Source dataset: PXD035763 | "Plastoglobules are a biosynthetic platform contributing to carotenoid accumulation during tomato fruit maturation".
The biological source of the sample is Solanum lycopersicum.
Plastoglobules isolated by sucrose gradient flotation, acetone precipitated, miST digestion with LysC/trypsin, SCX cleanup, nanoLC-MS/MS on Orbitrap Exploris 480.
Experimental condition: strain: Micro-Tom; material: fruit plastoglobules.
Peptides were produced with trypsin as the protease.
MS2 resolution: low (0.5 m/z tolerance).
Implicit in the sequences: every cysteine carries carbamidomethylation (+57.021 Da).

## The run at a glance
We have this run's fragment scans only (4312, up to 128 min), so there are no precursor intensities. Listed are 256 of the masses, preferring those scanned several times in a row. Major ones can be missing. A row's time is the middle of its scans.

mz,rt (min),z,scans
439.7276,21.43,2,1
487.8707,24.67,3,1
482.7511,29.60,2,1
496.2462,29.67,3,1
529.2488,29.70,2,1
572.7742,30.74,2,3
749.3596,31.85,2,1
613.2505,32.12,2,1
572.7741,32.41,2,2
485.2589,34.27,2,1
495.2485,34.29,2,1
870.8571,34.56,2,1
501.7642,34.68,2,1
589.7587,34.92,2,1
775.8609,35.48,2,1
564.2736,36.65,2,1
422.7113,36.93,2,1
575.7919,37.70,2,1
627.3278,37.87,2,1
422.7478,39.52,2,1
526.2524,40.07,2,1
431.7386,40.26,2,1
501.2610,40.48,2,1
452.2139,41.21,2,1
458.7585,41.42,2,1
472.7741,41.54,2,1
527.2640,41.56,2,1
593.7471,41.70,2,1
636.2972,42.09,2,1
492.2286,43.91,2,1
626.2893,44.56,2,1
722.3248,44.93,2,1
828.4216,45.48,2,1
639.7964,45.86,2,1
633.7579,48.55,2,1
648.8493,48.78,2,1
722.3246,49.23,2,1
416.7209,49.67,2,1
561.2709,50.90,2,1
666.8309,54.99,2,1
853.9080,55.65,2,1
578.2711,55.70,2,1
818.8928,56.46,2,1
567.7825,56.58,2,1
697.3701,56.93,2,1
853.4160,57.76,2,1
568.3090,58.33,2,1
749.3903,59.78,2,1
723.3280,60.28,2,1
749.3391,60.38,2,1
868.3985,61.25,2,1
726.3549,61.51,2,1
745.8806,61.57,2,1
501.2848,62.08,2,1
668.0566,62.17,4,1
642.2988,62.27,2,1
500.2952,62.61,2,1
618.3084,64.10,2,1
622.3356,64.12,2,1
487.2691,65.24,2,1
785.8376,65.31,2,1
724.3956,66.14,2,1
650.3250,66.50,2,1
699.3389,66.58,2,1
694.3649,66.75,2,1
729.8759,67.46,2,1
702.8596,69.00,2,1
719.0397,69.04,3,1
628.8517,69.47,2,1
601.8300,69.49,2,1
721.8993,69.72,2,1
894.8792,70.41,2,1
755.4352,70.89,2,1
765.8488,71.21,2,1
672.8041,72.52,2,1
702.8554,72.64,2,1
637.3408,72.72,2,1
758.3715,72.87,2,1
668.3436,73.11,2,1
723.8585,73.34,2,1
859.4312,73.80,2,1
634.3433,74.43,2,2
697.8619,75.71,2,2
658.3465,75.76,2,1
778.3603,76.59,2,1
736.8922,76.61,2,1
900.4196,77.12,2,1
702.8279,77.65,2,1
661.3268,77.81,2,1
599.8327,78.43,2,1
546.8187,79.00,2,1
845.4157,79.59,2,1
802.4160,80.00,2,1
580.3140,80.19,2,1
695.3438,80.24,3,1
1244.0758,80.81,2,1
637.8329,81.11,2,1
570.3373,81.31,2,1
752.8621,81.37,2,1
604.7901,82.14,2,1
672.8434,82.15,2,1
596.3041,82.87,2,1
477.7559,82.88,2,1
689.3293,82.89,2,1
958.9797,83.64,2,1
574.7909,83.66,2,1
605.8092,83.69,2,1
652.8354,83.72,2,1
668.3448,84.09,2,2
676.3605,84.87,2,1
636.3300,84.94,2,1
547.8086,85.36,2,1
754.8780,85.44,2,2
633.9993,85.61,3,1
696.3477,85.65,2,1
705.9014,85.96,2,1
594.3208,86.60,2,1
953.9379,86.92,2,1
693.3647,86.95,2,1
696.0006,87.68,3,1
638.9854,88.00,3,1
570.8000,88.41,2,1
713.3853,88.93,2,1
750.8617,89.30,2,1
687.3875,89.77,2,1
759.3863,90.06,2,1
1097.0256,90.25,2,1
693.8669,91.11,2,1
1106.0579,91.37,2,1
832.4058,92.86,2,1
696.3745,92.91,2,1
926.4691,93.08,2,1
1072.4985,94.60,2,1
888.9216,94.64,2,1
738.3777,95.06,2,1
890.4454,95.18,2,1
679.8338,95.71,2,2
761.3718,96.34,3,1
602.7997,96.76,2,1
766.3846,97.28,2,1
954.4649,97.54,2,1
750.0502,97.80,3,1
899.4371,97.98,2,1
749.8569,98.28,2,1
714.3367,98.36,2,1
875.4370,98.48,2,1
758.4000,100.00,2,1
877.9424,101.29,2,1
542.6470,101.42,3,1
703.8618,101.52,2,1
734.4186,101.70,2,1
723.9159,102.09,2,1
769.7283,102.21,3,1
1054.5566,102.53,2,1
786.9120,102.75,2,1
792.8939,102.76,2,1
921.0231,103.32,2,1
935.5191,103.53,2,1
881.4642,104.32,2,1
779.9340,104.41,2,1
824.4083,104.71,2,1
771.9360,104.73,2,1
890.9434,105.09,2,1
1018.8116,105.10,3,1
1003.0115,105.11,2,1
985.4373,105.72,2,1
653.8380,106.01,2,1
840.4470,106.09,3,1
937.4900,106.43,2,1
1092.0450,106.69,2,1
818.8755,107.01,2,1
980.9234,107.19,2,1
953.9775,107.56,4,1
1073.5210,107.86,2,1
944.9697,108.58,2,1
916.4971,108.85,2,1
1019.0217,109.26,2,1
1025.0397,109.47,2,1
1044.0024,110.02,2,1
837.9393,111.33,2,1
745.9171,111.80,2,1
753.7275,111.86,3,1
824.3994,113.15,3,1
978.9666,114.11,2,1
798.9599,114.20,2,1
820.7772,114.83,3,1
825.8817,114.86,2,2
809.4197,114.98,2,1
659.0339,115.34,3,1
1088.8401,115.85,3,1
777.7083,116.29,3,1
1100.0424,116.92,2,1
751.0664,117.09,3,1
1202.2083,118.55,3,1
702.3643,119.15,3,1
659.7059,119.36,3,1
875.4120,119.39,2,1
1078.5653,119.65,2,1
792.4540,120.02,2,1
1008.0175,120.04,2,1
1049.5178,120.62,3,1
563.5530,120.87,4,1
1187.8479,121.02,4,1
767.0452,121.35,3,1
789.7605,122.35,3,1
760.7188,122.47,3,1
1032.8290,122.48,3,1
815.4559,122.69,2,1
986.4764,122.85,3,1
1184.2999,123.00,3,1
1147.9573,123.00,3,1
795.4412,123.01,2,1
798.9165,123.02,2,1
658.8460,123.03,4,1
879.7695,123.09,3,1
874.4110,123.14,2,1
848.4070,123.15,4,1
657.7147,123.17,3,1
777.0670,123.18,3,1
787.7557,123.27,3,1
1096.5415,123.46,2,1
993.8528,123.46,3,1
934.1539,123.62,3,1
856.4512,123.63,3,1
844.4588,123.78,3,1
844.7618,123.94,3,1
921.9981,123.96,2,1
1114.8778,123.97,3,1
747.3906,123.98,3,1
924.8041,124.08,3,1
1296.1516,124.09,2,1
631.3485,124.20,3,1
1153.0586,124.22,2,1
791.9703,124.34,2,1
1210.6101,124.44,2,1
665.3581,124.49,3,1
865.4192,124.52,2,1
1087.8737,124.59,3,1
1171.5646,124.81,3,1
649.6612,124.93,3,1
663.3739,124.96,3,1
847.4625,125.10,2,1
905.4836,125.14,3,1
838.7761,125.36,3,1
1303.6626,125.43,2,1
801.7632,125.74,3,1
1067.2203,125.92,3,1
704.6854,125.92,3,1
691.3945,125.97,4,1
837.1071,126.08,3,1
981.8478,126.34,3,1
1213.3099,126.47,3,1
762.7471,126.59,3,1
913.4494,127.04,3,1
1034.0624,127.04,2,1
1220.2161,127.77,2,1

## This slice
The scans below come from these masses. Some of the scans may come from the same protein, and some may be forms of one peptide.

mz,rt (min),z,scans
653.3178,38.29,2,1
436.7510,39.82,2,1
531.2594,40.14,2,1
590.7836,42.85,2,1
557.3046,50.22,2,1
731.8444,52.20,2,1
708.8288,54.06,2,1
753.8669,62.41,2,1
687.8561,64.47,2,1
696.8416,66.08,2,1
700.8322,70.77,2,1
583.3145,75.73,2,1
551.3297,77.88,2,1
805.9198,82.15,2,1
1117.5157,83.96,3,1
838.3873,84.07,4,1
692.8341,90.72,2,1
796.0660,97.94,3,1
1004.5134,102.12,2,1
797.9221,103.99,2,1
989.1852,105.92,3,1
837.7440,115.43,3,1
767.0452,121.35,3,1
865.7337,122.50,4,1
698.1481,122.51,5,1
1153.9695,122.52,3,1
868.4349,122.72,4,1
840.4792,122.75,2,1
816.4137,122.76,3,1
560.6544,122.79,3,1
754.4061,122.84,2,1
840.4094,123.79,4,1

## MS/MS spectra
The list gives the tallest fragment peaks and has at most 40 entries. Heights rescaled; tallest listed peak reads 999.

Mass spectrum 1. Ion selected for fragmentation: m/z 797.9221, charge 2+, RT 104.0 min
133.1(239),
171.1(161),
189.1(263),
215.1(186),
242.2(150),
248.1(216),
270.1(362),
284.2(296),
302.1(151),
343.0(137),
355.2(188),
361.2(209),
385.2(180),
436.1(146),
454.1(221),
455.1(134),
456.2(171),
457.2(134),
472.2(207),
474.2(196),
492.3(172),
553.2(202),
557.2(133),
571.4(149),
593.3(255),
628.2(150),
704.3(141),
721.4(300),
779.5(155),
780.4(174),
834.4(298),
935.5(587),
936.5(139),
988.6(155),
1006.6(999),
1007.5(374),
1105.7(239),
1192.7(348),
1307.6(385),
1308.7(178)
Best candidate: STVDSVATIQTMLTK
Probability correct: 0.99
Peak assignments: b2-H2O at 171.1, b2 at 189.1, y2 at 248.1, b3-H2O at 270.1, y3 at 361.2, b4-H2O at 385.2, b5-H2O at 472.2, y4-H2O at 474.2, y4 at 492.3, y10 2+ at 553.2, b6-H2O at 571.4, y5 at 593.3, y6-NH3 or y13 2+ at 704.3, y6 at 721.4, y7 at 834.4, y8 at 935.5, y8 M+1 at 936.5, y9-H2O at 988.6, y9 at 1006.6, y9 M+1 at 1007.5, y10 at 1105.7, y11 at 1192.7, y12 at 1307.6, y12 M+1 at 1308.7

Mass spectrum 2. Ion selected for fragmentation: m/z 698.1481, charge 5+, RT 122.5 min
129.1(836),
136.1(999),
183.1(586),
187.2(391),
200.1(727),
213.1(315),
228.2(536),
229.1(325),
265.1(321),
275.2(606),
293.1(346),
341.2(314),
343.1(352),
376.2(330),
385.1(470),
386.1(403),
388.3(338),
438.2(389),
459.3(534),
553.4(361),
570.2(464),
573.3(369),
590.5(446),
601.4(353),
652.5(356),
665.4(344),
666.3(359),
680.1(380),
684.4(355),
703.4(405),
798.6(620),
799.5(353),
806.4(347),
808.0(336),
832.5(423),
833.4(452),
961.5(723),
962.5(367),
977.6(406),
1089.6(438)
Best candidate: QVLDNLTMEKSDLEM[+15.9949]QYETLQEELMALKK
Probability correct: 0.55
Could also be: QVLDNLTM[+15.9949]EKSDLEMQYETLQEELMALKK (prob. 0.45)
The fragments leave the site open.
Peak assignments (top candidate): y1-H2O at 129.1, imm Y at 136.1, a2 at 200.1, b2 at 228.2, y2 at 275.2, b3 at 341.2, y3 at 388.3, y4 at 459.3, b5 at 570.2, y5 at 590.5, b6-H2O at 665.4, y6 at 703.4, y13 2+ at 798.6, y7 at 832.5, y8 at 961.5, y8 M+1 at 962.5, y9 at 1089.6

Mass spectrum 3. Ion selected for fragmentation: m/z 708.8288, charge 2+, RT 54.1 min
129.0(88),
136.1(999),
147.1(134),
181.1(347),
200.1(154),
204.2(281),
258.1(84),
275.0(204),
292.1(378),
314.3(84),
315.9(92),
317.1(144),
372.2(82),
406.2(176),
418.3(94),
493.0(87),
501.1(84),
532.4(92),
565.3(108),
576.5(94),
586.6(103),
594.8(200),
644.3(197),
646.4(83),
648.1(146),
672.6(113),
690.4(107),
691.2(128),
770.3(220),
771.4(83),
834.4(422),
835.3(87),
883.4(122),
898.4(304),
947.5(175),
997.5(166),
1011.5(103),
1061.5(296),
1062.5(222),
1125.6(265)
Best candidate: YQNLGEM[+15.9949]M[+15.9949]TLGK
Probability correct: 0.99
Peak assignments: y1-H2O at 129.0, y1 at 147.1, y2 at 204.2, b2-NH3 at 275.0, b2 at 292.1, y3 at 317.1, b3 at 406.2, y4 at 418.3, y5 at 565.3, b7-H2O at 834.4, y8 at 898.4, y9 at 1011.5, y10 at 1125.6

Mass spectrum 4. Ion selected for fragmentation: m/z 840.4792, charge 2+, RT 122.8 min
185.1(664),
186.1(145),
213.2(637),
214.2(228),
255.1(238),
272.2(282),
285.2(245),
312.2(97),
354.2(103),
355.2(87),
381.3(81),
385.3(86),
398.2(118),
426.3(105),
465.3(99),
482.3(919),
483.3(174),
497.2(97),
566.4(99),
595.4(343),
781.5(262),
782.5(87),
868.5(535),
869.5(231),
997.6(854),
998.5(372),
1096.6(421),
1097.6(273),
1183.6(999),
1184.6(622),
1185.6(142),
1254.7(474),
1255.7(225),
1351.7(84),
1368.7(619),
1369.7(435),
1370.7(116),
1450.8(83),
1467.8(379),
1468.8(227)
Best candidate: VIVNASVESWLPLPR
Probability correct: 0.99
Peak assignments: a2 at 185.1, b2 at 213.2, y2-NH3 at 255.1, y2 at 272.2, b3 at 312.2, y3 at 385.3, a4 at 398.2, b4 at 426.3, y4-NH3 at 465.3, y4 at 482.3, y4 M+1 at 483.3, b5 at 497.2, b6-H2O at 566.4, y5 at 595.4, y6 at 781.5, y6 M+1 at 782.5, y7 at 868.5, y7 M+1 at 869.5, y8 at 997.6, y8 M+1 at 998.5, y9 at 1096.6, y9 M+1 at 1097.6, y10 at 1183.6, y10 M+1 at 1184.6, y11 at 1254.7, y11 M+1 at 1255.7, y12-NH3 at 1351.7, y12 at 1368.7, y12 M+1 at 1369.7, y13-NH3 at 1450.8, y13 at 1467.8, y13 M+1 at 1468.8

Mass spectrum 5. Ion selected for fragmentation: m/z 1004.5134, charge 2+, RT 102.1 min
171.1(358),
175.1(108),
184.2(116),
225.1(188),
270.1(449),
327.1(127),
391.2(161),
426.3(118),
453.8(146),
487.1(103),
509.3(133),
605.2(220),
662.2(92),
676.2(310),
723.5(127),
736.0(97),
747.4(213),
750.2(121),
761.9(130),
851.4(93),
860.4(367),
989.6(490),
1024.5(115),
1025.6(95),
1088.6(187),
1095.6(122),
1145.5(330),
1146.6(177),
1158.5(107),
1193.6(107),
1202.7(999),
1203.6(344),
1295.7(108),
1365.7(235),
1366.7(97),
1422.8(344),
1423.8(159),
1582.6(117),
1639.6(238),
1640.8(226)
Best candidate: VAVVGCGYGGVELAATISER
Probability correct: 0.99
Peak assignments: b2 at 171.1, y1 at 175.1, b3 at 270.1, y3 at 391.2, b5 at 426.3, y5 at 605.2, y6 at 676.2, y7 at 747.4, y8 at 860.4, y9 at 989.6, y10 at 1088.6, y11 at 1145.5, y11 M+1 at 1146.6, y12 at 1202.7, y12 M+1 at 1203.6, y13 at 1365.7, y13 M+1 at 1366.7, y14 at 1422.8, y14 M+1 at 1423.8, y15 at 1582.6, y16 at 1639.6, y16 M+1 at 1640.8

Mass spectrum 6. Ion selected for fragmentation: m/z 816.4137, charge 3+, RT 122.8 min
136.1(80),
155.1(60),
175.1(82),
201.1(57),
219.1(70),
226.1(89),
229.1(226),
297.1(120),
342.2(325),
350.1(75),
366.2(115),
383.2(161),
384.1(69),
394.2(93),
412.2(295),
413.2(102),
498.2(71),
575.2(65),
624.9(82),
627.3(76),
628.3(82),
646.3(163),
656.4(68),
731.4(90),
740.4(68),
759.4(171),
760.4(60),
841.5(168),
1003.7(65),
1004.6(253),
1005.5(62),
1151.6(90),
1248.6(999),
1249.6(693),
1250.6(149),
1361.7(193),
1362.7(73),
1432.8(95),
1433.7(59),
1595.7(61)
Best candidate: LDIVPGAADYALPFYTLEDAHR
Probability correct: 0.99
Peak assignments: imm Y at 136.1, y1 at 175.1, a2 at 201.1, b2 at 229.1, b3 at 342.2, y3-NH3 at 366.2, y3 at 383.2, y4 at 498.2, y10 2+ at 624.9, y5 at 627.3, y6 at 740.4, y7 at 841.5, y8 at 1004.6, y8 M+1 at 1005.5, y9 at 1151.6, y10 at 1248.6, y10 M+1 at 1249.6, y11 at 1361.7, y11 M+1 at 1362.7, y12 at 1432.8, y12 M+1 at 1433.7, y13 at 1595.7

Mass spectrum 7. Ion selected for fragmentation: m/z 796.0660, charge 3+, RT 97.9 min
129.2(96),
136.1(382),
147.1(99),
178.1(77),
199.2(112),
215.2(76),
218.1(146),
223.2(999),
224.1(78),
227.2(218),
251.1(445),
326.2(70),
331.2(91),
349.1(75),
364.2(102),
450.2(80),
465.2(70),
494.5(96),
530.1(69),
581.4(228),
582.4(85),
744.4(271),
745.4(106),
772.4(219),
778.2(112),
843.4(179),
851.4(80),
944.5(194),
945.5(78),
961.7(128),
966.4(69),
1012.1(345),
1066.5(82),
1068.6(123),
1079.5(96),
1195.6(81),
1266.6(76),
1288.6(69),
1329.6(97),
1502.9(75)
Best candidate: SYITGYQASKDDITVYSYLAK
Probability correct: 0.99
Peak assignments: imm Y at 136.1, y1 at 147.1, y2 at 218.1, a2 at 223.2, b2 at 251.1, y3 at 331.2, b3 at 364.2, b4 at 465.2, y4 at 494.5, y5 at 581.4, y5 M+1 at 582.4, y6 at 744.4, y6 M+1 at 745.4, b14 2+ at 772.4, y7 at 843.4, y15 2+ at 851.4, y8 at 944.5, y8 M+1 at 945.5, y17 2+ at 961.7, y18 2+ at 1012.1, y19 2+ at 1068.6, b12 at 1329.6, y13 at 1502.9

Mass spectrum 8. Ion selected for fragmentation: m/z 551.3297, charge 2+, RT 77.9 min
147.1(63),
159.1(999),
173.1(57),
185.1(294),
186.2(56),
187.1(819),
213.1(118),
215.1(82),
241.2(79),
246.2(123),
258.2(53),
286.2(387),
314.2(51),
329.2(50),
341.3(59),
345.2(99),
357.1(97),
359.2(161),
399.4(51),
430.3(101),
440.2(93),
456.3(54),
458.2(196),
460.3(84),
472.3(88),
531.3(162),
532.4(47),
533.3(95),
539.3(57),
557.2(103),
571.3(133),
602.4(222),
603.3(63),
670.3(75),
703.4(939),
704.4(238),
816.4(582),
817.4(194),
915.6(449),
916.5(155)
Best candidate: SVVITAADVVK
Probability correct: 0.99
Peak assignments: y1 at 147.1, a2 at 159.1, b2 at 187.1, y2 at 246.2, a3 at 258.2, b3 at 286.2, y3 at 345.2, b4 at 399.4, y9 2+ at 458.2, y4 at 460.3, a5 at 472.3, y5 at 531.3, y5 M+1 at 532.4, b6 at 571.3, y6 at 602.4, y6 M+1 at 603.3, y7 at 703.4, y7 M+1 at 704.4, y8 at 816.4, y8 M+1 at 817.4, y9 at 915.6, y9 M+1 at 916.5

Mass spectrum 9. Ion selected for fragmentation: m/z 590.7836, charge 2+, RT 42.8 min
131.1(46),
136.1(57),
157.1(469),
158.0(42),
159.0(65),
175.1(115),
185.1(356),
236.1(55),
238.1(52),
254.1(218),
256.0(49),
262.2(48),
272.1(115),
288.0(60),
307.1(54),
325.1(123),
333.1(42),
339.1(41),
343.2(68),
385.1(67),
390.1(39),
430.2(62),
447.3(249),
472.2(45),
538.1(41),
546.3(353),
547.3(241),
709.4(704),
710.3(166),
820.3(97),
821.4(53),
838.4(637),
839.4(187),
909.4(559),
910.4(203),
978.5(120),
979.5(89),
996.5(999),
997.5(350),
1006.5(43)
Best candidate: SPSAEYVNASR
Probability correct: 0.99
Peak assignments: imm Y at 136.1, a2 at 157.1, y1 at 175.1, b2 at 185.1, b3-H2O at 254.1, y2 at 262.2, b3 at 272.1, b4-H2O at 325.1, y3 at 333.1, b4 at 343.2, y4-NH3 at 430.2, y4 at 447.3, b5 at 472.2, y5 at 546.3, y6 at 709.4, y6 M+1 at 710.3, a8 or y7-H2O at 820.3, y7 at 838.4, y7 M+1 at 839.4, y8 at 909.4, y8 M+1 at 910.4, y9-H2O or a10 at 978.5, y9 at 996.5, y9 M+1 at 997.5, b10 at 1006.5

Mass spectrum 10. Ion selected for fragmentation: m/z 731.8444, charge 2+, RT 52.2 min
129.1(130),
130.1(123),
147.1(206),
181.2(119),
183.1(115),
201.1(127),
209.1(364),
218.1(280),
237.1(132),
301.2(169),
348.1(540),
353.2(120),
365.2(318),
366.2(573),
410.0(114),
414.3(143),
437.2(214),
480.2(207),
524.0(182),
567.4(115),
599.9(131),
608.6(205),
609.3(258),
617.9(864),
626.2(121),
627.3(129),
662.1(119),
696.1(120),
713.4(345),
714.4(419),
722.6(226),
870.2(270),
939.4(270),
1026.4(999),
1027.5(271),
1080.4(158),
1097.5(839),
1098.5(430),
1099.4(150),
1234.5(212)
Best candidate: EVHASGSSVEDFAK
Probability correct: 0.99
Peak assignments: y1-H2O at 129.1, y1 at 147.1, a2 or y2-NH3 at 201.1, y2 at 218.1, b3-H2O at 348.1, y3 at 365.2, b3 at 366.2, b4 at 437.2, y4 at 480.2, y5 at 609.3, y12 2+ at 617.9, precursor-H2O 2+ at 722.6, y9 at 939.4, y10 at 1026.4, y10 M+1 at 1027.5, b11-H2O or y11-NH3 at 1080.4, y11 at 1097.5, y12 at 1234.5

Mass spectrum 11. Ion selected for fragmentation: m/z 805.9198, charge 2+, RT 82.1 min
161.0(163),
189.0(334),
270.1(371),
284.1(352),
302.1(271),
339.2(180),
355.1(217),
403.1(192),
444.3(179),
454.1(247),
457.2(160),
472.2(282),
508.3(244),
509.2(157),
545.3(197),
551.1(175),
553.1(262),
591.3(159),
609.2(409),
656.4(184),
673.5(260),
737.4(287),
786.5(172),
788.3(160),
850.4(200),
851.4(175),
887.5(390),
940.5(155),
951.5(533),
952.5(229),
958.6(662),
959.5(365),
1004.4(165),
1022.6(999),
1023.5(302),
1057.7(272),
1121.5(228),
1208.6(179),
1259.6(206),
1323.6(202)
Compared with scan 1, the neutral mass is about 16.00 Da heavier. Shared peaks include scan 1's b2. Moved by the same mass: scan 1's y4 to 508.3, y5 to 609.2, y6 to 737.4, y7 to 850.4, y8 to 951.5.
Best candidate: STVDSVATIQTM[+15.9949]LTK
Probability correct: 0.99
Peak assignments: a2 at 161.0, b2 at 189.0, b3-H2O at 270.1, b4 at 403.1, b5-H2O at 472.2, y4 at 508.3, y5-H2O at 591.3, y5 at 609.2, y6 at 737.4, y7 at 850.4, y8 at 951.5, y8 M+1 at 952.5, y9-H2O at 1004.4, y9 at 1022.6, y9 M+1 at 1023.5, y10 at 1121.5, y11 at 1208.6, y12 at 1323.6

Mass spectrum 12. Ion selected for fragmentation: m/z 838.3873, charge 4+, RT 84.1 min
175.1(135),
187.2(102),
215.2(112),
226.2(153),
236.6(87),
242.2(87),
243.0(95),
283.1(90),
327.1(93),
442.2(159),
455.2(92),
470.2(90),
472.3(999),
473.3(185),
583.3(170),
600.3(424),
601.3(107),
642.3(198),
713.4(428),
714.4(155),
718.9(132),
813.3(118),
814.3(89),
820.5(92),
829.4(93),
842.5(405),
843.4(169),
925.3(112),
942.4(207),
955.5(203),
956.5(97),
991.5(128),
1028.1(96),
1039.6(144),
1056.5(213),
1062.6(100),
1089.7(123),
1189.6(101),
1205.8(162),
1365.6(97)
Best candidate: GNEPQTDAEPGSIDSAADHSESVTLELQPAER
Probability correct: 0.90
Peak assignments: y1 at 175.1, y4 2+ at 236.6, b3-H2O at 283.1, y4-NH3 at 455.2, y4 at 472.3, y4 M+1 at 473.3, y5-NH3 at 583.3, y5 at 600.3, y5 M+1 at 601.3, y6 at 713.4, y6 M+1 at 714.4, b8 at 813.3, y7 at 842.5, y7 M+1 at 843.4, b9-NH3 at 925.3, b9 at 942.4, y8 at 955.5, y8 M+1 at 956.5, y19 2+ at 1028.1, y9-NH3 or b10 at 1039.6, y9 at 1056.5, b22-H2O 2+ at 1089.7, b24-H2O 2+ at 1189.6

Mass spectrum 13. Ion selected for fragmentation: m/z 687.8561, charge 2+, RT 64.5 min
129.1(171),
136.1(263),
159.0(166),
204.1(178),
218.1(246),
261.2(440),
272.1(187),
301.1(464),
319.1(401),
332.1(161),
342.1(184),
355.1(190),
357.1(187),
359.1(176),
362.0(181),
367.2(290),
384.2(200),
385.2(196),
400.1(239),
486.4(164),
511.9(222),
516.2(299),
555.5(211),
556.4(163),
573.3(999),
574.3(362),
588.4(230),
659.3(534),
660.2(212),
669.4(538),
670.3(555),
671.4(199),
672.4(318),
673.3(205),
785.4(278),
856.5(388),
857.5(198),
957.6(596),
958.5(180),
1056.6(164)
Best candidate: CGTVTALVGPSGAGK
Probability correct: 0.99
Peak assignments: y1-H2O at 129.1, y2 at 204.1, b2 at 218.1, b3-H2O at 301.1, b3 at 319.1, y4 at 332.1, y9-H2O 2+ at 384.2, y6 at 516.2, y7 at 573.3, y7 M+1 at 574.3, y8 at 672.4, y9 at 785.4, y10 at 856.5, y10 M+1 at 857.5, y11 at 957.6, y11 M+1 at 958.5, y12 at 1056.6

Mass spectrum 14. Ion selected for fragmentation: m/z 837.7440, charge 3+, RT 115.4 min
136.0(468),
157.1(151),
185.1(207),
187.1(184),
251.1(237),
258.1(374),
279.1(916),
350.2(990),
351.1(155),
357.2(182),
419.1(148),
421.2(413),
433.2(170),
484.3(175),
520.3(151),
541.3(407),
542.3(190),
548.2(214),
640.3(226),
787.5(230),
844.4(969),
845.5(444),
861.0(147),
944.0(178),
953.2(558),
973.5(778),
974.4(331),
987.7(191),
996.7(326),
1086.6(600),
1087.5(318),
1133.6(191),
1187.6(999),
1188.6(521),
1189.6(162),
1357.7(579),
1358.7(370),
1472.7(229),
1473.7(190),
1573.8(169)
Best candidate: YDAAVSPSFTDGLTLEGFVGHTAR
Probability correct: 0.99
Peak assignments: imm Y at 136.0, y1-H2O at 157.1, a2 at 251.1, b2 at 279.1, b3 at 350.2, b3 M+1 at 351.1, b4 at 421.2, y4 at 484.3, b5 at 520.3, y5 at 541.3, y5 M+1 at 542.3, y6 at 640.3, y7 at 787.5, y8 at 844.4, y8 M+1 at 845.5, y16 2+ at 861.0, y18-H2O 2+ at 944.0, y18 2+ at 953.2, y9 at 973.5, y9 M+1 at 974.4, y19-H2O 2+ at 987.7, y19 2+ at 996.7, y10 at 1086.6, y10 M+1 at 1087.5, b22 2+ at 1133.6, y11 at 1187.6, y11 M+1 at 1188.6, y13 at 1357.7, y13 M+1 at 1358.7, y14 at 1472.7, y14 M+1 at 1473.7, y15 at 1573.8

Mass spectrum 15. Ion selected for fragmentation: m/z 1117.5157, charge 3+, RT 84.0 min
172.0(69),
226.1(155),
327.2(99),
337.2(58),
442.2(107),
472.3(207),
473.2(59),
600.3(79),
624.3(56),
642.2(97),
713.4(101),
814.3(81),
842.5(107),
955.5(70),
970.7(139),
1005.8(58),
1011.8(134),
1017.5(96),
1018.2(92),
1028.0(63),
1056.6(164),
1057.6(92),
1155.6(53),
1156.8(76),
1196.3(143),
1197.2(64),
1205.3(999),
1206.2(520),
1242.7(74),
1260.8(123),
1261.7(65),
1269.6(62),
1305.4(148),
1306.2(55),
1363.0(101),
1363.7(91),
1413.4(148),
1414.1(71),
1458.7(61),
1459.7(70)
Same neutral mass as scan 12, in a different charge state and at about the same time. The peaks in common include scan 12's y4, y5, y6, y7, y8, y9 and y19 2+.
Best candidate: GNEPQTDAEPGSIDSAADHSESVTLELQPAER
Probability correct: 0.99
Peak assignments: b2 at 172.0, y4 at 472.3, y4 M+1 at 473.2, y5 at 600.3, y6 at 713.4, y7 at 842.5, y8 at 955.5, y18 2+ at 970.7, y29-H2O 3+ or y29-NH3 3+ at 1011.8, y29 3+ at 1017.5, y19 2+ at 1028.0, y9 at 1056.6, y9 M+1 at 1057.6, y22 2+ at 1156.8, y23-H2O 2+ at 1196.3, y23 2+ at 1205.3, y11 at 1242.7, y24-H2O 2+ at 1260.8, y24 2+ at 1269.6, y25 2+ at 1305.4, y26 2+ at 1363.0, y27 2+ at 1413.4, y13 at 1458.7

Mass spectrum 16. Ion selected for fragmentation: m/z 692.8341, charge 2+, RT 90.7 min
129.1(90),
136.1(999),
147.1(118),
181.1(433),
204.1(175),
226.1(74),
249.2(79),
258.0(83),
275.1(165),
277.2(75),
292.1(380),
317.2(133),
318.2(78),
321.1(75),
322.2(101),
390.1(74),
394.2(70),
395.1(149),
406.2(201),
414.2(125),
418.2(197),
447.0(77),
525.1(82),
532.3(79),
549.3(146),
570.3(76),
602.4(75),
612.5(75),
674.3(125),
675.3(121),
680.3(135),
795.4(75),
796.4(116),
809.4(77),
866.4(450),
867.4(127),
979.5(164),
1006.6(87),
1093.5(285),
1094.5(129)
Against scan 3, the neutral mass is about 31.99 Da lighter. The peaks in common include scan 3's b2, b3, y1, y2, y3 and y4. Moved by the same mass: scan 3's y8 to 866.4, y9 to 979.5, y10 to 1093.5.
Best candidate: YQNLGEMMTLGK
Probability correct: 0.99
Peak assignments: y1-H2O at 129.1, y1 at 147.1, y2 at 204.1, b2-NH3 at 275.1, b2 at 292.1, y3 at 317.2, b3 at 406.2, y4 at 418.2, y5-NH3 at 532.3, y5 at 549.3, y11-H2O 2+ at 602.4, y6 at 680.3, y7 at 809.4, y8 at 866.4, y8 M+1 at 867.4, y9 at 979.5, y10 at 1093.5, y10 M+1 at 1094.5

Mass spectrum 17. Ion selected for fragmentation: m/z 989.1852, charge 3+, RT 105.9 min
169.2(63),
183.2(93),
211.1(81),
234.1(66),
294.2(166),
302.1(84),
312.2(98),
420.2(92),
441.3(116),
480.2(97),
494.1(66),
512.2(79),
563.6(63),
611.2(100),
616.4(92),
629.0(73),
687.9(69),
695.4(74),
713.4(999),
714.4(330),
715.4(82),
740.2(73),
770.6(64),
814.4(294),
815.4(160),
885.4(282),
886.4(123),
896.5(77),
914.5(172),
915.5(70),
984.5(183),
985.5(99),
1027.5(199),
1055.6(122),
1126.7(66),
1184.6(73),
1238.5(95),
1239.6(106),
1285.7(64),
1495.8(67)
Best candidate: ISGVSGEGAGVIVEGSAPITEAVATPPVADSK
Probability correct: 0.90
Peak assignments: b2-H2O at 183.2, y2 at 234.1, y4 at 420.2, y6 at 616.4, y7-H2O at 695.4, y7 at 713.4, y7 M+1 at 714.4, b9-H2O at 740.2, y8 at 814.4, y9 at 885.4, y9 M+1 at 886.4, b11-H2O at 896.5, b11 at 914.5, b11 M+1 at 915.5, y10 at 984.5, y10 M+1 at 985.5, b12 at 1027.5, y11 at 1055.6, b13 at 1126.7, y12 at 1184.6, y13 at 1285.7, y15 at 1495.8

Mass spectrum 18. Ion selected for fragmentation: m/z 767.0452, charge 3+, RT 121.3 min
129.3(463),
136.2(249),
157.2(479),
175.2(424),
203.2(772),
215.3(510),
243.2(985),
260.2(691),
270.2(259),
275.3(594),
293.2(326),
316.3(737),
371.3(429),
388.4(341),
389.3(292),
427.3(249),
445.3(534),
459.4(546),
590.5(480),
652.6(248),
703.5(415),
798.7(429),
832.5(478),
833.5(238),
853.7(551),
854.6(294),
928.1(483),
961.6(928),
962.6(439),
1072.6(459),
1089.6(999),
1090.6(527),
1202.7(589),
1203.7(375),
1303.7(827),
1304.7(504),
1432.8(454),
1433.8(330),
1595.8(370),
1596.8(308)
Best candidate: SDLEMQYETLQEELMALKK
Probability correct: 0.99
Peak assignments: imm Y at 136.2, a2 at 175.2, b2 at 203.2, y2 at 275.3, b3 at 316.3, y3 at 388.4, b4-H2O at 427.3, b4 at 445.3, y4 at 459.4, y5 at 590.5, y11 2+ at 652.6, y6 at 703.5, y13 2+ at 798.7, y7 at 832.5, y7 M+1 at 833.5, y15 2+ at 928.1, y8 at 961.6, y8 M+1 at 962.6, y9 at 1089.6, y9 M+1 at 1090.6, y10 at 1202.7, y10 M+1 at 1203.7, y11 at 1303.7, y11 M+1 at 1304.7, y12 at 1432.8, y12 M+1 at 1433.8, y13 at 1595.8, y13 M+1 at 1596.8

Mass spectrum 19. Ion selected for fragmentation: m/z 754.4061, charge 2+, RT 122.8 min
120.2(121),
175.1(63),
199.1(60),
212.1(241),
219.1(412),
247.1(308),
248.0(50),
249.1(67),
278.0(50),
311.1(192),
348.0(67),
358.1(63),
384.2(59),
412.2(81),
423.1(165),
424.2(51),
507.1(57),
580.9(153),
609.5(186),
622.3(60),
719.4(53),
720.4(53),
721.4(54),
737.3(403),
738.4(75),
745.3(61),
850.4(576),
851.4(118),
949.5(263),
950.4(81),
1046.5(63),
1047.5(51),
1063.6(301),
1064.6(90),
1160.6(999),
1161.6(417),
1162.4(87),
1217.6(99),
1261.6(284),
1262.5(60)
Best candidate: VFTPNVLQWTFR
Probability correct: 0.99
Peak assignments: imm F at 120.2, y1 at 175.1, a2 at 219.1, b2 at 247.1, b3 at 348.0, y3 at 423.1, y3 M+1 at 424.2, y9 2+ at 580.9, y10-H2O 2+ at 622.3, y5-H2O at 719.4, y5-NH3 at 720.4, y5 at 737.3, y5 M+1 at 738.4, precursor-H2O 2+ at 745.3, y6 at 850.4, y6 M+1 at 851.4, y7 at 949.5, y7 M+1 at 950.4, y8-NH3 at 1046.5, y8-NH3 M+1 at 1047.5, y8 at 1063.6, y8 M+1 at 1064.6, y9 at 1160.6, y9 M+1 at 1161.6, y10 at 1261.6, y10 M+1 at 1262.5

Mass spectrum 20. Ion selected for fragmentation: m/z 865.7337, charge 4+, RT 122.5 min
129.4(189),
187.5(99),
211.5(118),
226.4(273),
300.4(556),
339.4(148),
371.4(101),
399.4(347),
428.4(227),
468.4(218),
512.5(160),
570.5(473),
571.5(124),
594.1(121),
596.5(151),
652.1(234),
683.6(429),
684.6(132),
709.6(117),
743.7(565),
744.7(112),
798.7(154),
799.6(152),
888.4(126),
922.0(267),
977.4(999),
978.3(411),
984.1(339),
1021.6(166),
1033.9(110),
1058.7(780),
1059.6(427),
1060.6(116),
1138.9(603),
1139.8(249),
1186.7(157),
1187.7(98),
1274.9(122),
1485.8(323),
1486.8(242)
Best candidate: ADIVLWTIGSKPLLPQLEPSDKPYDIPLNAR
Probability correct: 0.90
Peak assignments: b2 at 187.5, b3 at 300.4, a4 at 371.4, b4 at 399.4, b5 at 512.5, y5 at 570.5, y5 M+1 at 571.5, y10 2+ at 594.1, y6 at 683.6, y6 M+1 at 684.6, y13 2+ at 743.7, y7 at 798.7, y25 3+ at 922.0, y17 2+ at 977.4, y27 3+ at 1021.6, y18 2+ at 1033.9, y9 at 1058.7, y9 M+1 at 1059.6, y20 2+ at 1138.9, y10 at 1186.7, y10 M+1 at 1187.7, y23 2+ at 1274.9, y13 at 1485.8, y13 M+1 at 1486.8

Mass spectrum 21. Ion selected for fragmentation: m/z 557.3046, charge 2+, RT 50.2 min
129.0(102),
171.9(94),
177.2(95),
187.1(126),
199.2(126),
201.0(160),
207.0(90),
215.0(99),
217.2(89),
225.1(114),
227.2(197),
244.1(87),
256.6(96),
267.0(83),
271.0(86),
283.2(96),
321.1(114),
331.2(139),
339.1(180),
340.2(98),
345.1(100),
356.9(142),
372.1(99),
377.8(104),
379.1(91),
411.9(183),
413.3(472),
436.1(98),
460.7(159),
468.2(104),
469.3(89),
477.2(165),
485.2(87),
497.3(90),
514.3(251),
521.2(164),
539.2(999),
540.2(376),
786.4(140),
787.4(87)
Best candidate: TILSNAPAGNR
Probability correct: 0.90
Peak assignments: a2 at 187.1, b2 at 215.0, y5-NH3 at 497.3, y5 at 514.3, y8 at 786.4, y8 M+1 at 787.4

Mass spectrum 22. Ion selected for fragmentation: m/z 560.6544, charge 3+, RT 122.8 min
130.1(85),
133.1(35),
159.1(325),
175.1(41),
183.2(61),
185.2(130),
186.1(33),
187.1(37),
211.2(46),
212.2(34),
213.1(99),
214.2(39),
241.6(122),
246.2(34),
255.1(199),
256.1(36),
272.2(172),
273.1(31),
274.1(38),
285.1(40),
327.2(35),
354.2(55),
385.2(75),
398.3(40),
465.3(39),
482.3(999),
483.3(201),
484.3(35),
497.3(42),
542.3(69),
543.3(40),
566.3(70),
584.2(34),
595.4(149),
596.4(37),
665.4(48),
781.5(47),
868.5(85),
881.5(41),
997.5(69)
Same neutral mass as scan 4, in a different charge state and at about the same time. The peaks in common include scan 4's b5, y2, y3, y4, y5, y6, y7 and y8.
Best candidate: VIVNASVESWLPLPR
Probability correct: 0.99
Peak assignments: imm W at 159.1, y1 at 175.1, a2 at 185.2, b2 at 213.1, y4 2+ at 241.6, y2-NH3 at 255.1, y2 at 272.2, y3 at 385.2, y4-NH3 at 465.3, y4 at 482.3, y4 M+1 at 483.3, b5 at 497.3, b6-H2O at 566.3, y5 at 595.4, y5 M+1 at 596.4, b7-H2O at 665.4, y6 at 781.5, y7 at 868.5, b9-H2O at 881.5, y8 at 997.5

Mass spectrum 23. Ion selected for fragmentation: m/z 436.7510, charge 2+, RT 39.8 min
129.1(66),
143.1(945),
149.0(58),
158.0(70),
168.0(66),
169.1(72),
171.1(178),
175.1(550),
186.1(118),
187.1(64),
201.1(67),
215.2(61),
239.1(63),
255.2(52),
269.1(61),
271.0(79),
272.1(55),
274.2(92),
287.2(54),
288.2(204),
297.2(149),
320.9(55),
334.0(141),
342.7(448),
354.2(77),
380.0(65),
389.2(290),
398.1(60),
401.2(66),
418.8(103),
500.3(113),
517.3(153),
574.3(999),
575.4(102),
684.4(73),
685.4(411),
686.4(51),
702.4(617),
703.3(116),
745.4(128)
Best candidate: GLQGQTIR
Probability correct: 0.98
Peak assignments: a2 at 143.1, y1-NH3 at 158.0, b2 at 171.1, y1 at 175.1, y2 at 288.2, y6-H2O 2+ at 342.7, y3 at 389.2, y4-NH3 at 500.3, y4 at 517.3, y5 at 574.3, y5 M+1 at 575.4, y6-H2O at 684.4, y6-NH3 at 685.4, y6-NH3 M+1 at 686.4, y6 at 702.4, y6 M+1 at 703.3

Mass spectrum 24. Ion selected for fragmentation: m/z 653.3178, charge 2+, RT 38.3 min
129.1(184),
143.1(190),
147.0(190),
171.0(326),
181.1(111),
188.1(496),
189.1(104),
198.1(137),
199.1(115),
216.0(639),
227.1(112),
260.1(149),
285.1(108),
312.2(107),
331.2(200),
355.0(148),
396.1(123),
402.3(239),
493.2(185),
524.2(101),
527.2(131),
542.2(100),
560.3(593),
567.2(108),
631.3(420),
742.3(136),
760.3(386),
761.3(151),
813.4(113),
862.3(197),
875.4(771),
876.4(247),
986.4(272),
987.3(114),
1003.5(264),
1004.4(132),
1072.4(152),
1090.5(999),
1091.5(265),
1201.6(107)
Best candidate: NTSQDEAGTAAIK
Probability correct: 0.99
Peak assignments: y1-H2O at 129.1, y1 at 147.0, a2 at 188.1, b2-H2O at 198.1, b2 at 216.0, y2 at 260.1, b3-H2O at 285.1, y3 at 331.2, y4 at 402.3, y10-H2O 2+ at 493.2, y6-H2O at 542.2, y6 at 560.3, y7 at 631.3, y8-H2O at 742.3, y8 at 760.3, y8 M+1 at 761.3, y9 at 875.4, y9 M+1 at 876.4, y10-NH3 at 986.4, y10-NH3 M+1 at 987.3, y10 at 1003.5, y10 M+1 at 1004.4, y11-H2O at 1072.4, y11 at 1090.5, y11 M+1 at 1091.5

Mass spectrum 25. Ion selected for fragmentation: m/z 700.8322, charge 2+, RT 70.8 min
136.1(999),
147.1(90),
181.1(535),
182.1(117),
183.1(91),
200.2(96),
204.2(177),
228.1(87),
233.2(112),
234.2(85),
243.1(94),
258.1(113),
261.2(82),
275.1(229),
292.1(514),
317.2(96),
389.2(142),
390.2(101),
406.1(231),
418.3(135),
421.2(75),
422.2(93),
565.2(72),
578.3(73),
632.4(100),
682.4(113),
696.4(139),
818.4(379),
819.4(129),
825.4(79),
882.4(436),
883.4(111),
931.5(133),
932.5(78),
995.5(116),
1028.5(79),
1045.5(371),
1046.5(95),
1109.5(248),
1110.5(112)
Against scan 3, this peptide measures about 15.99 Da lighter. The peaks in common include that scan's b2, b3, y1, y2, y3, y4 and y5. Shifted by that mass: scan 3's y8 to 882.4, y9 to 995.5, y10 to 1109.5.
Best candidate: YQNLGEMM[+15.9949]TLGK
Probability correct: 0.98
Peak assignments: y1 at 147.1, y2 at 204.2, b2-NH3 at 275.1, b2 at 292.1, y3 at 317.2, b3-NH3 at 389.2, b3 at 406.1, y4 at 418.3, y5 at 565.2, y6 at 696.4, b7-H2O at 818.4, y7 at 825.4, y8 at 882.4, y8 M+1 at 883.4, y9 at 995.5, y10 at 1109.5, y10 M+1 at 1110.5

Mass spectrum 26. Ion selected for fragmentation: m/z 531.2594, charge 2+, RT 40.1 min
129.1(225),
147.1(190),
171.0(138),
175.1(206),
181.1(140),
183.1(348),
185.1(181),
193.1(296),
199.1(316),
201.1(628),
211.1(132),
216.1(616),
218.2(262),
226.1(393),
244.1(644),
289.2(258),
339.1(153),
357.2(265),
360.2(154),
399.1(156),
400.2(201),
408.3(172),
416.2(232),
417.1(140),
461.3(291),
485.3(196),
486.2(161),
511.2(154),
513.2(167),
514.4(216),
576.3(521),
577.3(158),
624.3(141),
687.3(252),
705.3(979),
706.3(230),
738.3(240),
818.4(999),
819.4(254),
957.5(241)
Best candidate: NELEDTAAAK
Probability correct: 0.99
Peak assignments: y1-H2O at 129.1, y1 at 147.1, y2-NH3 at 201.1, a2 at 216.1, y2 at 218.2, b2-H2O at 226.1, b2 at 244.1, y3 at 289.2, b3-H2O at 339.1, b3 at 357.2, y4 at 360.2, y5 at 461.3, b4 at 486.2, y6 at 576.3, y6 M+1 at 577.3, y7-H2O at 687.3, y7 at 705.3, y7 M+1 at 706.3, y8 at 818.4, y8 M+1 at 819.4

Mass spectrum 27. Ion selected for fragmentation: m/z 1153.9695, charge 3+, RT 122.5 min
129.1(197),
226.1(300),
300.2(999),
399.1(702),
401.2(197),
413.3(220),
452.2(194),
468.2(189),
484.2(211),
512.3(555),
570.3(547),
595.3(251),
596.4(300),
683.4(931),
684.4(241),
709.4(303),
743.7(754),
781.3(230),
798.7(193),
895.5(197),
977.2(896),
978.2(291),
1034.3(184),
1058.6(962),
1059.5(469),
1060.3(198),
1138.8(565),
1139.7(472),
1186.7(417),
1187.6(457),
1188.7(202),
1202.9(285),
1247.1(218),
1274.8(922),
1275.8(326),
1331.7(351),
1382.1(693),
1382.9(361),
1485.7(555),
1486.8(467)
The same neutral mass as scan 20, in a different charge state and at about the same time. Shared peaks include scan 20's y5, y6, y9, y10, y13, y17 2+, y20 2+ and y23 2+.
Best candidate: ADIVLWTIGSKPLLPQLEPSDKPYDIPLNAR
Probability correct: 0.90
Peak assignments: b3 at 300.2, b4 at 399.1, a5 at 484.2, b5 at 512.3, y5 at 570.3, y6 at 683.4, y6 M+1 at 684.4, b7-H2O or y7-NH3 at 781.3, b8-NH3 at 895.5, y17 2+ at 977.2, y9 at 1058.6, y9 M+1 at 1059.5, y20 2+ at 1138.8, y10 at 1186.7, y21 2+ at 1202.9, y23 2+ at 1274.8, b24 2+ or y24 2+ at 1331.7, y25 2+ at 1382.1, y13 at 1485.7, y13 M+1 at 1486.8

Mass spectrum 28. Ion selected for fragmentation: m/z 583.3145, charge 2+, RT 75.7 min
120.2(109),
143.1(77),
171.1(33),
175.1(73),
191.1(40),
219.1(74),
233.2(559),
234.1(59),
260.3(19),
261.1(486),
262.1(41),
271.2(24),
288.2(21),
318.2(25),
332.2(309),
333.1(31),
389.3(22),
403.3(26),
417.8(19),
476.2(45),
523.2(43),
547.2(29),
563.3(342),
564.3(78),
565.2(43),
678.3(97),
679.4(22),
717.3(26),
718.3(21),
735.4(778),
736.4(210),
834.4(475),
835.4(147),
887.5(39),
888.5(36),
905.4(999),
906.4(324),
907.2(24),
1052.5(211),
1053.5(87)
Best candidate: IFAVGDSSTLR
Probability correct: 0.99
Peak assignments: imm F at 120.2, y1 at 175.1, a2 at 233.2, b2 at 261.1, y2-NH3 at 271.2, y2 at 288.2, b3 at 332.2, y3 at 389.3, a4 at 403.3, y4 at 476.2, y5 at 563.3, y5 M+1 at 564.3, y6 at 678.3, y6 M+1 at 679.4, y7-H2O at 717.3, y7 at 735.4, y7 M+1 at 736.4, y8 at 834.4, y8 M+1 at 835.4, y9-H2O at 887.5, y9 at 905.4, y9 M+1 at 906.4, y10 at 1052.5, y10 M+1 at 1053.5

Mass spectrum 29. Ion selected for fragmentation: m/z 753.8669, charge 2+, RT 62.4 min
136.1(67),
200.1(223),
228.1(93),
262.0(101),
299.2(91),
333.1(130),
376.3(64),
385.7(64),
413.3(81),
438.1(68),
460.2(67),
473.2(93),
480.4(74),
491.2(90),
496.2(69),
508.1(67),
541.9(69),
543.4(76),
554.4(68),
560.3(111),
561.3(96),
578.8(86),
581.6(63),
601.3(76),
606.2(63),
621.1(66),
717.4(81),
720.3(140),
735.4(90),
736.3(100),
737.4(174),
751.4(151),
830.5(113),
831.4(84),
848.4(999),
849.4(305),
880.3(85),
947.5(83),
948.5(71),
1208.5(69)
Best candidate: NIANM[+15.9949]VPPYDQTK
Probability correct: 0.99
Peak assignments: imm Y at 136.1, a2 at 200.1, b2 at 228.1, b3 at 299.2, y3 at 376.3, b4 at 413.3, y4-H2O at 473.2, y4 at 491.2, b5-NH3 at 543.4, b5 at 560.3, y6 at 751.4, y7-H2O at 830.5, y7 at 848.4, y7 M+1 at 849.4, y8 at 947.5, y10 at 1208.5

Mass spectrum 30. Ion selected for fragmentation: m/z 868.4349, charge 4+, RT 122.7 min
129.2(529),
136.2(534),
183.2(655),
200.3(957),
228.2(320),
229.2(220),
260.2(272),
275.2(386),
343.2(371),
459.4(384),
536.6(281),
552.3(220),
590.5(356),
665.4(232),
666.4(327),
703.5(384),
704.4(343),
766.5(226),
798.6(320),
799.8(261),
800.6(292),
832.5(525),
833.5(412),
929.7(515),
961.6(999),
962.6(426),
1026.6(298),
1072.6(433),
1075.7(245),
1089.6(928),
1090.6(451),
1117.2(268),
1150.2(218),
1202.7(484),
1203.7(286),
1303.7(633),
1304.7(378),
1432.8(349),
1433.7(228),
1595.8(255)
Relative to scan 18, this peptide measures about 1171.60 Da heavier. The peaks in common include that scan's y7, y8, y9, y10, y11, y12, y13 and y13 2+.
Best candidate: QVLDNLTMEKSDLEMQYETLQEELMALKK
Probability correct: 0.99
Peak assignments: y1-H2O at 129.2, imm Y at 136.2, a2 at 200.3, b2 at 228.2, y2 at 275.2, y4 at 459.4, b5-H2O at 552.3, y5 at 590.5, b6-H2O at 665.4, b6-NH3 at 666.4, y6 at 703.5, b7-H2O at 766.5, y13 2+ at 798.6, y7 at 832.5, b16-H2O 2+ at 929.7, y8 at 961.6, y8 M+1 at 962.6, b9-H2O at 1026.6, y9-NH3 at 1072.6, b18-H2O 2+ at 1075.7, y9 at 1089.6, y9 M+1 at 1090.6, y19 2+ at 1150.2, y10 at 1202.7, y10 M+1 at 1203.7, y11 at 1303.7, y11 M+1 at 1304.7, y12 at 1432.8, y12 M+1 at 1433.7, y13 at 1595.8

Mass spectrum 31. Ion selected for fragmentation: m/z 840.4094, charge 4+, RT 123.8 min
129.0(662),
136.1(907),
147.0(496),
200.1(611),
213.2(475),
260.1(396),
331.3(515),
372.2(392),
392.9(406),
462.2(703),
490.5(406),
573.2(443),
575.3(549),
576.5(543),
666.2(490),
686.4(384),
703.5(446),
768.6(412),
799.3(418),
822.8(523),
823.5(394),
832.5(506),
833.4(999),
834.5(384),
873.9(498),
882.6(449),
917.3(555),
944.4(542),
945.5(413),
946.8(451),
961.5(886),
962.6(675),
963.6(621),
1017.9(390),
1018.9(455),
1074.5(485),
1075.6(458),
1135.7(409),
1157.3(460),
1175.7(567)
Best candidate: QVLDNLTMEKSDLEM[+15.9949]QYETLQEELMALK
Probability correct: 0.45
Could also be: QVLDNLTM[+15.9949]EKSDLEMQYETLQEELMALK (prob. 0.40)
The fragments leave the site open.
Peak assignments (top candidate): imm Y at 136.1, y1 at 147.0, a2 at 200.1, y2 at 260.1, y3 at 331.3, y4 at 462.2, y5 at 575.3, y7 at 833.4, y7 M+1 at 834.5, b15 2+ at 882.6, b16 2+ at 946.8, y8 at 961.5, y8 M+1 at 962.6, y9 at 1074.5, y10 at 1175.7

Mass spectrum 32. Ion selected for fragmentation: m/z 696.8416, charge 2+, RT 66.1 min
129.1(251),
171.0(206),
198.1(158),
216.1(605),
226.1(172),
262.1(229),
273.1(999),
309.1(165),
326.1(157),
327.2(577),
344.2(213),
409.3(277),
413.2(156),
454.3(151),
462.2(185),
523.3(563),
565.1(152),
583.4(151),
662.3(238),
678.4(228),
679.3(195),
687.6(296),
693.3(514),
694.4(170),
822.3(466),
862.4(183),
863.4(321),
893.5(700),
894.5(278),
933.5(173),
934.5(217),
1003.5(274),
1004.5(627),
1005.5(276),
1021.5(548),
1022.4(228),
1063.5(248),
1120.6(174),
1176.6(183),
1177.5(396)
Best candidate: TNGVQAEGINFDK
Probability correct: 0.99
Peak assignments: y1-H2O at 129.1, b2-H2O at 198.1, b2 at 216.1, y2 at 262.1, b3 at 273.1, a4 at 344.2, y3 at 409.3, y4 at 523.3, y6 at 693.3, y6 M+1 at 694.4, y7 at 822.3, y8 at 893.5, y8 M+1 at 894.5, y9-H2O at 1003.5, y9-NH3 at 1004.5, y9-NH3 M+1 at 1005.5, y9 at 1021.5, y9 M+1 at 1022.4, y10 at 1120.6, y11 at 1177.5

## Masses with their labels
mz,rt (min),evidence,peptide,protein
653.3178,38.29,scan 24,NTSQDEAGTAAIK,HP domain-containing protein (A0A3Q7GSF7)
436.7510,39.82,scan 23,GLQGQTIR,demethylphylloquinone reductase (A0A3Q7FJ59)
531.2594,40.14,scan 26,NELEDTAAAK,ca1
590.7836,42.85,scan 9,SPSAEYVNASR,DDTFR10
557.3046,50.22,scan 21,TILSNAPAGNR,demethylphylloquinone reductase (A0A3Q7FJ59)
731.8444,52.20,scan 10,EVHASGSSVEDFAK,11-beta-hydroxysteroid dehydrogenase-like 5 (A0A3Q7HRU7)
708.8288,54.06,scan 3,YQNLGEM[+15.9949]M[+15.9949]TLGK,demethylphylloquinone reductase (A0A3Q7FJ59)
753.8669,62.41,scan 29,NIANM[+15.9949]VPPYDQTK,ca1
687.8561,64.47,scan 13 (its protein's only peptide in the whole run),CGTVTALVGPSGAGK,ABC transmembrane type-1 domain-containing protein (A0A3Q7FHS2) (rests on one peptide)
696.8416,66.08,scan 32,TNGVQAEGINFDK,FRK2
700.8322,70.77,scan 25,YQNLGEMM[+15.9949]TLGK,demethylphylloquinone reductase (A0A3Q7FJ59)
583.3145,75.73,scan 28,IFAVGDSSTLR,demethylphylloquinone reductase (A0A3Q7FJ59)
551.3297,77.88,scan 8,SVVITAADVVK,11-beta-hydroxysteroid dehydrogenase-like 5 (A0A3Q7HRU7)
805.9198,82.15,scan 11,STVDSVATIQTM[+15.9949]LTK,demethylphylloquinone reductase (A0A3Q7FJ59)
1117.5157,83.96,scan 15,GNEPQTDAEPGSIDSAADHSESVTLELQPAER,demethylphylloquinone reductase (A0A3Q7FJ59)
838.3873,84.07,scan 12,GNEPQTDAEPGSIDSAADHSESVTLELQPAER,demethylphylloquinone reductase (A0A3Q7FJ59)
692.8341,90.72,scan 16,YQNLGEMMTLGK,demethylphylloquinone reductase (A0A3Q7FJ59)
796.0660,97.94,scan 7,SYITGYQASKDDITVYSYLAK,DDTFR10
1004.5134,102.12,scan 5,VAVVGCGYGGVELAATISER,demethylphylloquinone reductase (A0A3Q7FJ59)
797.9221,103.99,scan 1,STVDSVATIQTMLTK,demethylphylloquinone reductase (A0A3Q7FJ59)
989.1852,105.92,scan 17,ISGVSGEGAGVIVEGSAPITEAVATPPVADSK,DDTFR10
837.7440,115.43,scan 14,YDAAVSPSFTDGLTLEGFVGHTAR,demethylphylloquinone reductase (A0A3Q7FJ59)
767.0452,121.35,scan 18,SDLEMQYETLQEELMALKK,"KRT9 of Homo sapiens (or a close relative), a contaminant"
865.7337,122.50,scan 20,ADIVLWTIGSKPLLPQLEPSDKPYDIPLNAR,demethylphylloquinone reductase (A0A3Q7FJ59)
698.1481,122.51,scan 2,QVLDNLTMEKSDLEM[+15.9949]QYETLQEELMALKK (site uncertain),"KRT9 of Homo sapiens (or a close relative), a contaminant"
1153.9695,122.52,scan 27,ADIVLWTIGSKPLLPQLEPSDKPYDIPLNAR,demethylphylloquinone reductase (A0A3Q7FJ59)
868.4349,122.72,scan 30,QVLDNLTMEKSDLEMQYETLQEELMALKK,"KRT9 of Homo sapiens (or a close relative), a contaminant"
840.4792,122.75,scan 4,VIVNASVESWLPLPR,11-beta-hydroxysteroid dehydrogenase-like 5 (A0A3Q7HRU7)
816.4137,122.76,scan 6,LDIVPGAADYALPFYTLEDAHR,demethylphylloquinone reductase (A0A3Q7FJ59)
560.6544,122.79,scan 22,VIVNASVESWLPLPR,11-beta-hydroxysteroid dehydrogenase-like 5 (A0A3Q7HRU7)
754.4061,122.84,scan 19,VFTPNVLQWTFR,11-beta-hydroxysteroid dehydrogenase-like 5 (A0A3Q7HRU7)
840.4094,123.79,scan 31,QVLDNLTMEKSDLEM[+15.9949]QYETLQEELMALK (site uncertain),"KRT9 of Homo sapiens (or a close relative), a contaminant"

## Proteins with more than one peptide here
- Scans 1, 3, 5, 6, 11, 12, 14, 15, 16, 20, 21, 23, 25, 27 and 28: 10 peptides of demethylphylloquinone reductase (LOC101263978, A0A3Q7FJ59). These scans cover residues 220-241, 262-281, 296-306, 332-402, 419-429, 468-503 and 528-542 of its 544 residues.
- Scans 2, 18, 30 and 31: 3 peptides of Keratin, type I cytoskeletal 9 (KRT9, P35527, Homo sapiens), a common contaminant. These scans cover residues 262-290 of its 623 residues.
- Scans 4, 8, 10, 19 and 22: 4 peptides of 11-beta-hydroxysteroid dehydrogenase-like 5 (A0A3Q7HRU7). These scans cover residues 99-109, 180-194, 269-282 and 309-320 of its 399 residues.
- Scans 7, 9 and 17: 3 peptides of Ripening regulated protein DDTFR10 (DDTFR10, A0A3Q7I245). These scans cover residues 25-56 and 67-98 of its 232 residues.
- Scans 26 and 29: 2 peptides of Carbonic anhydrase (ca1, Q5NE21). These scans cover residues 33-42 and 122-134 of its 268 residues.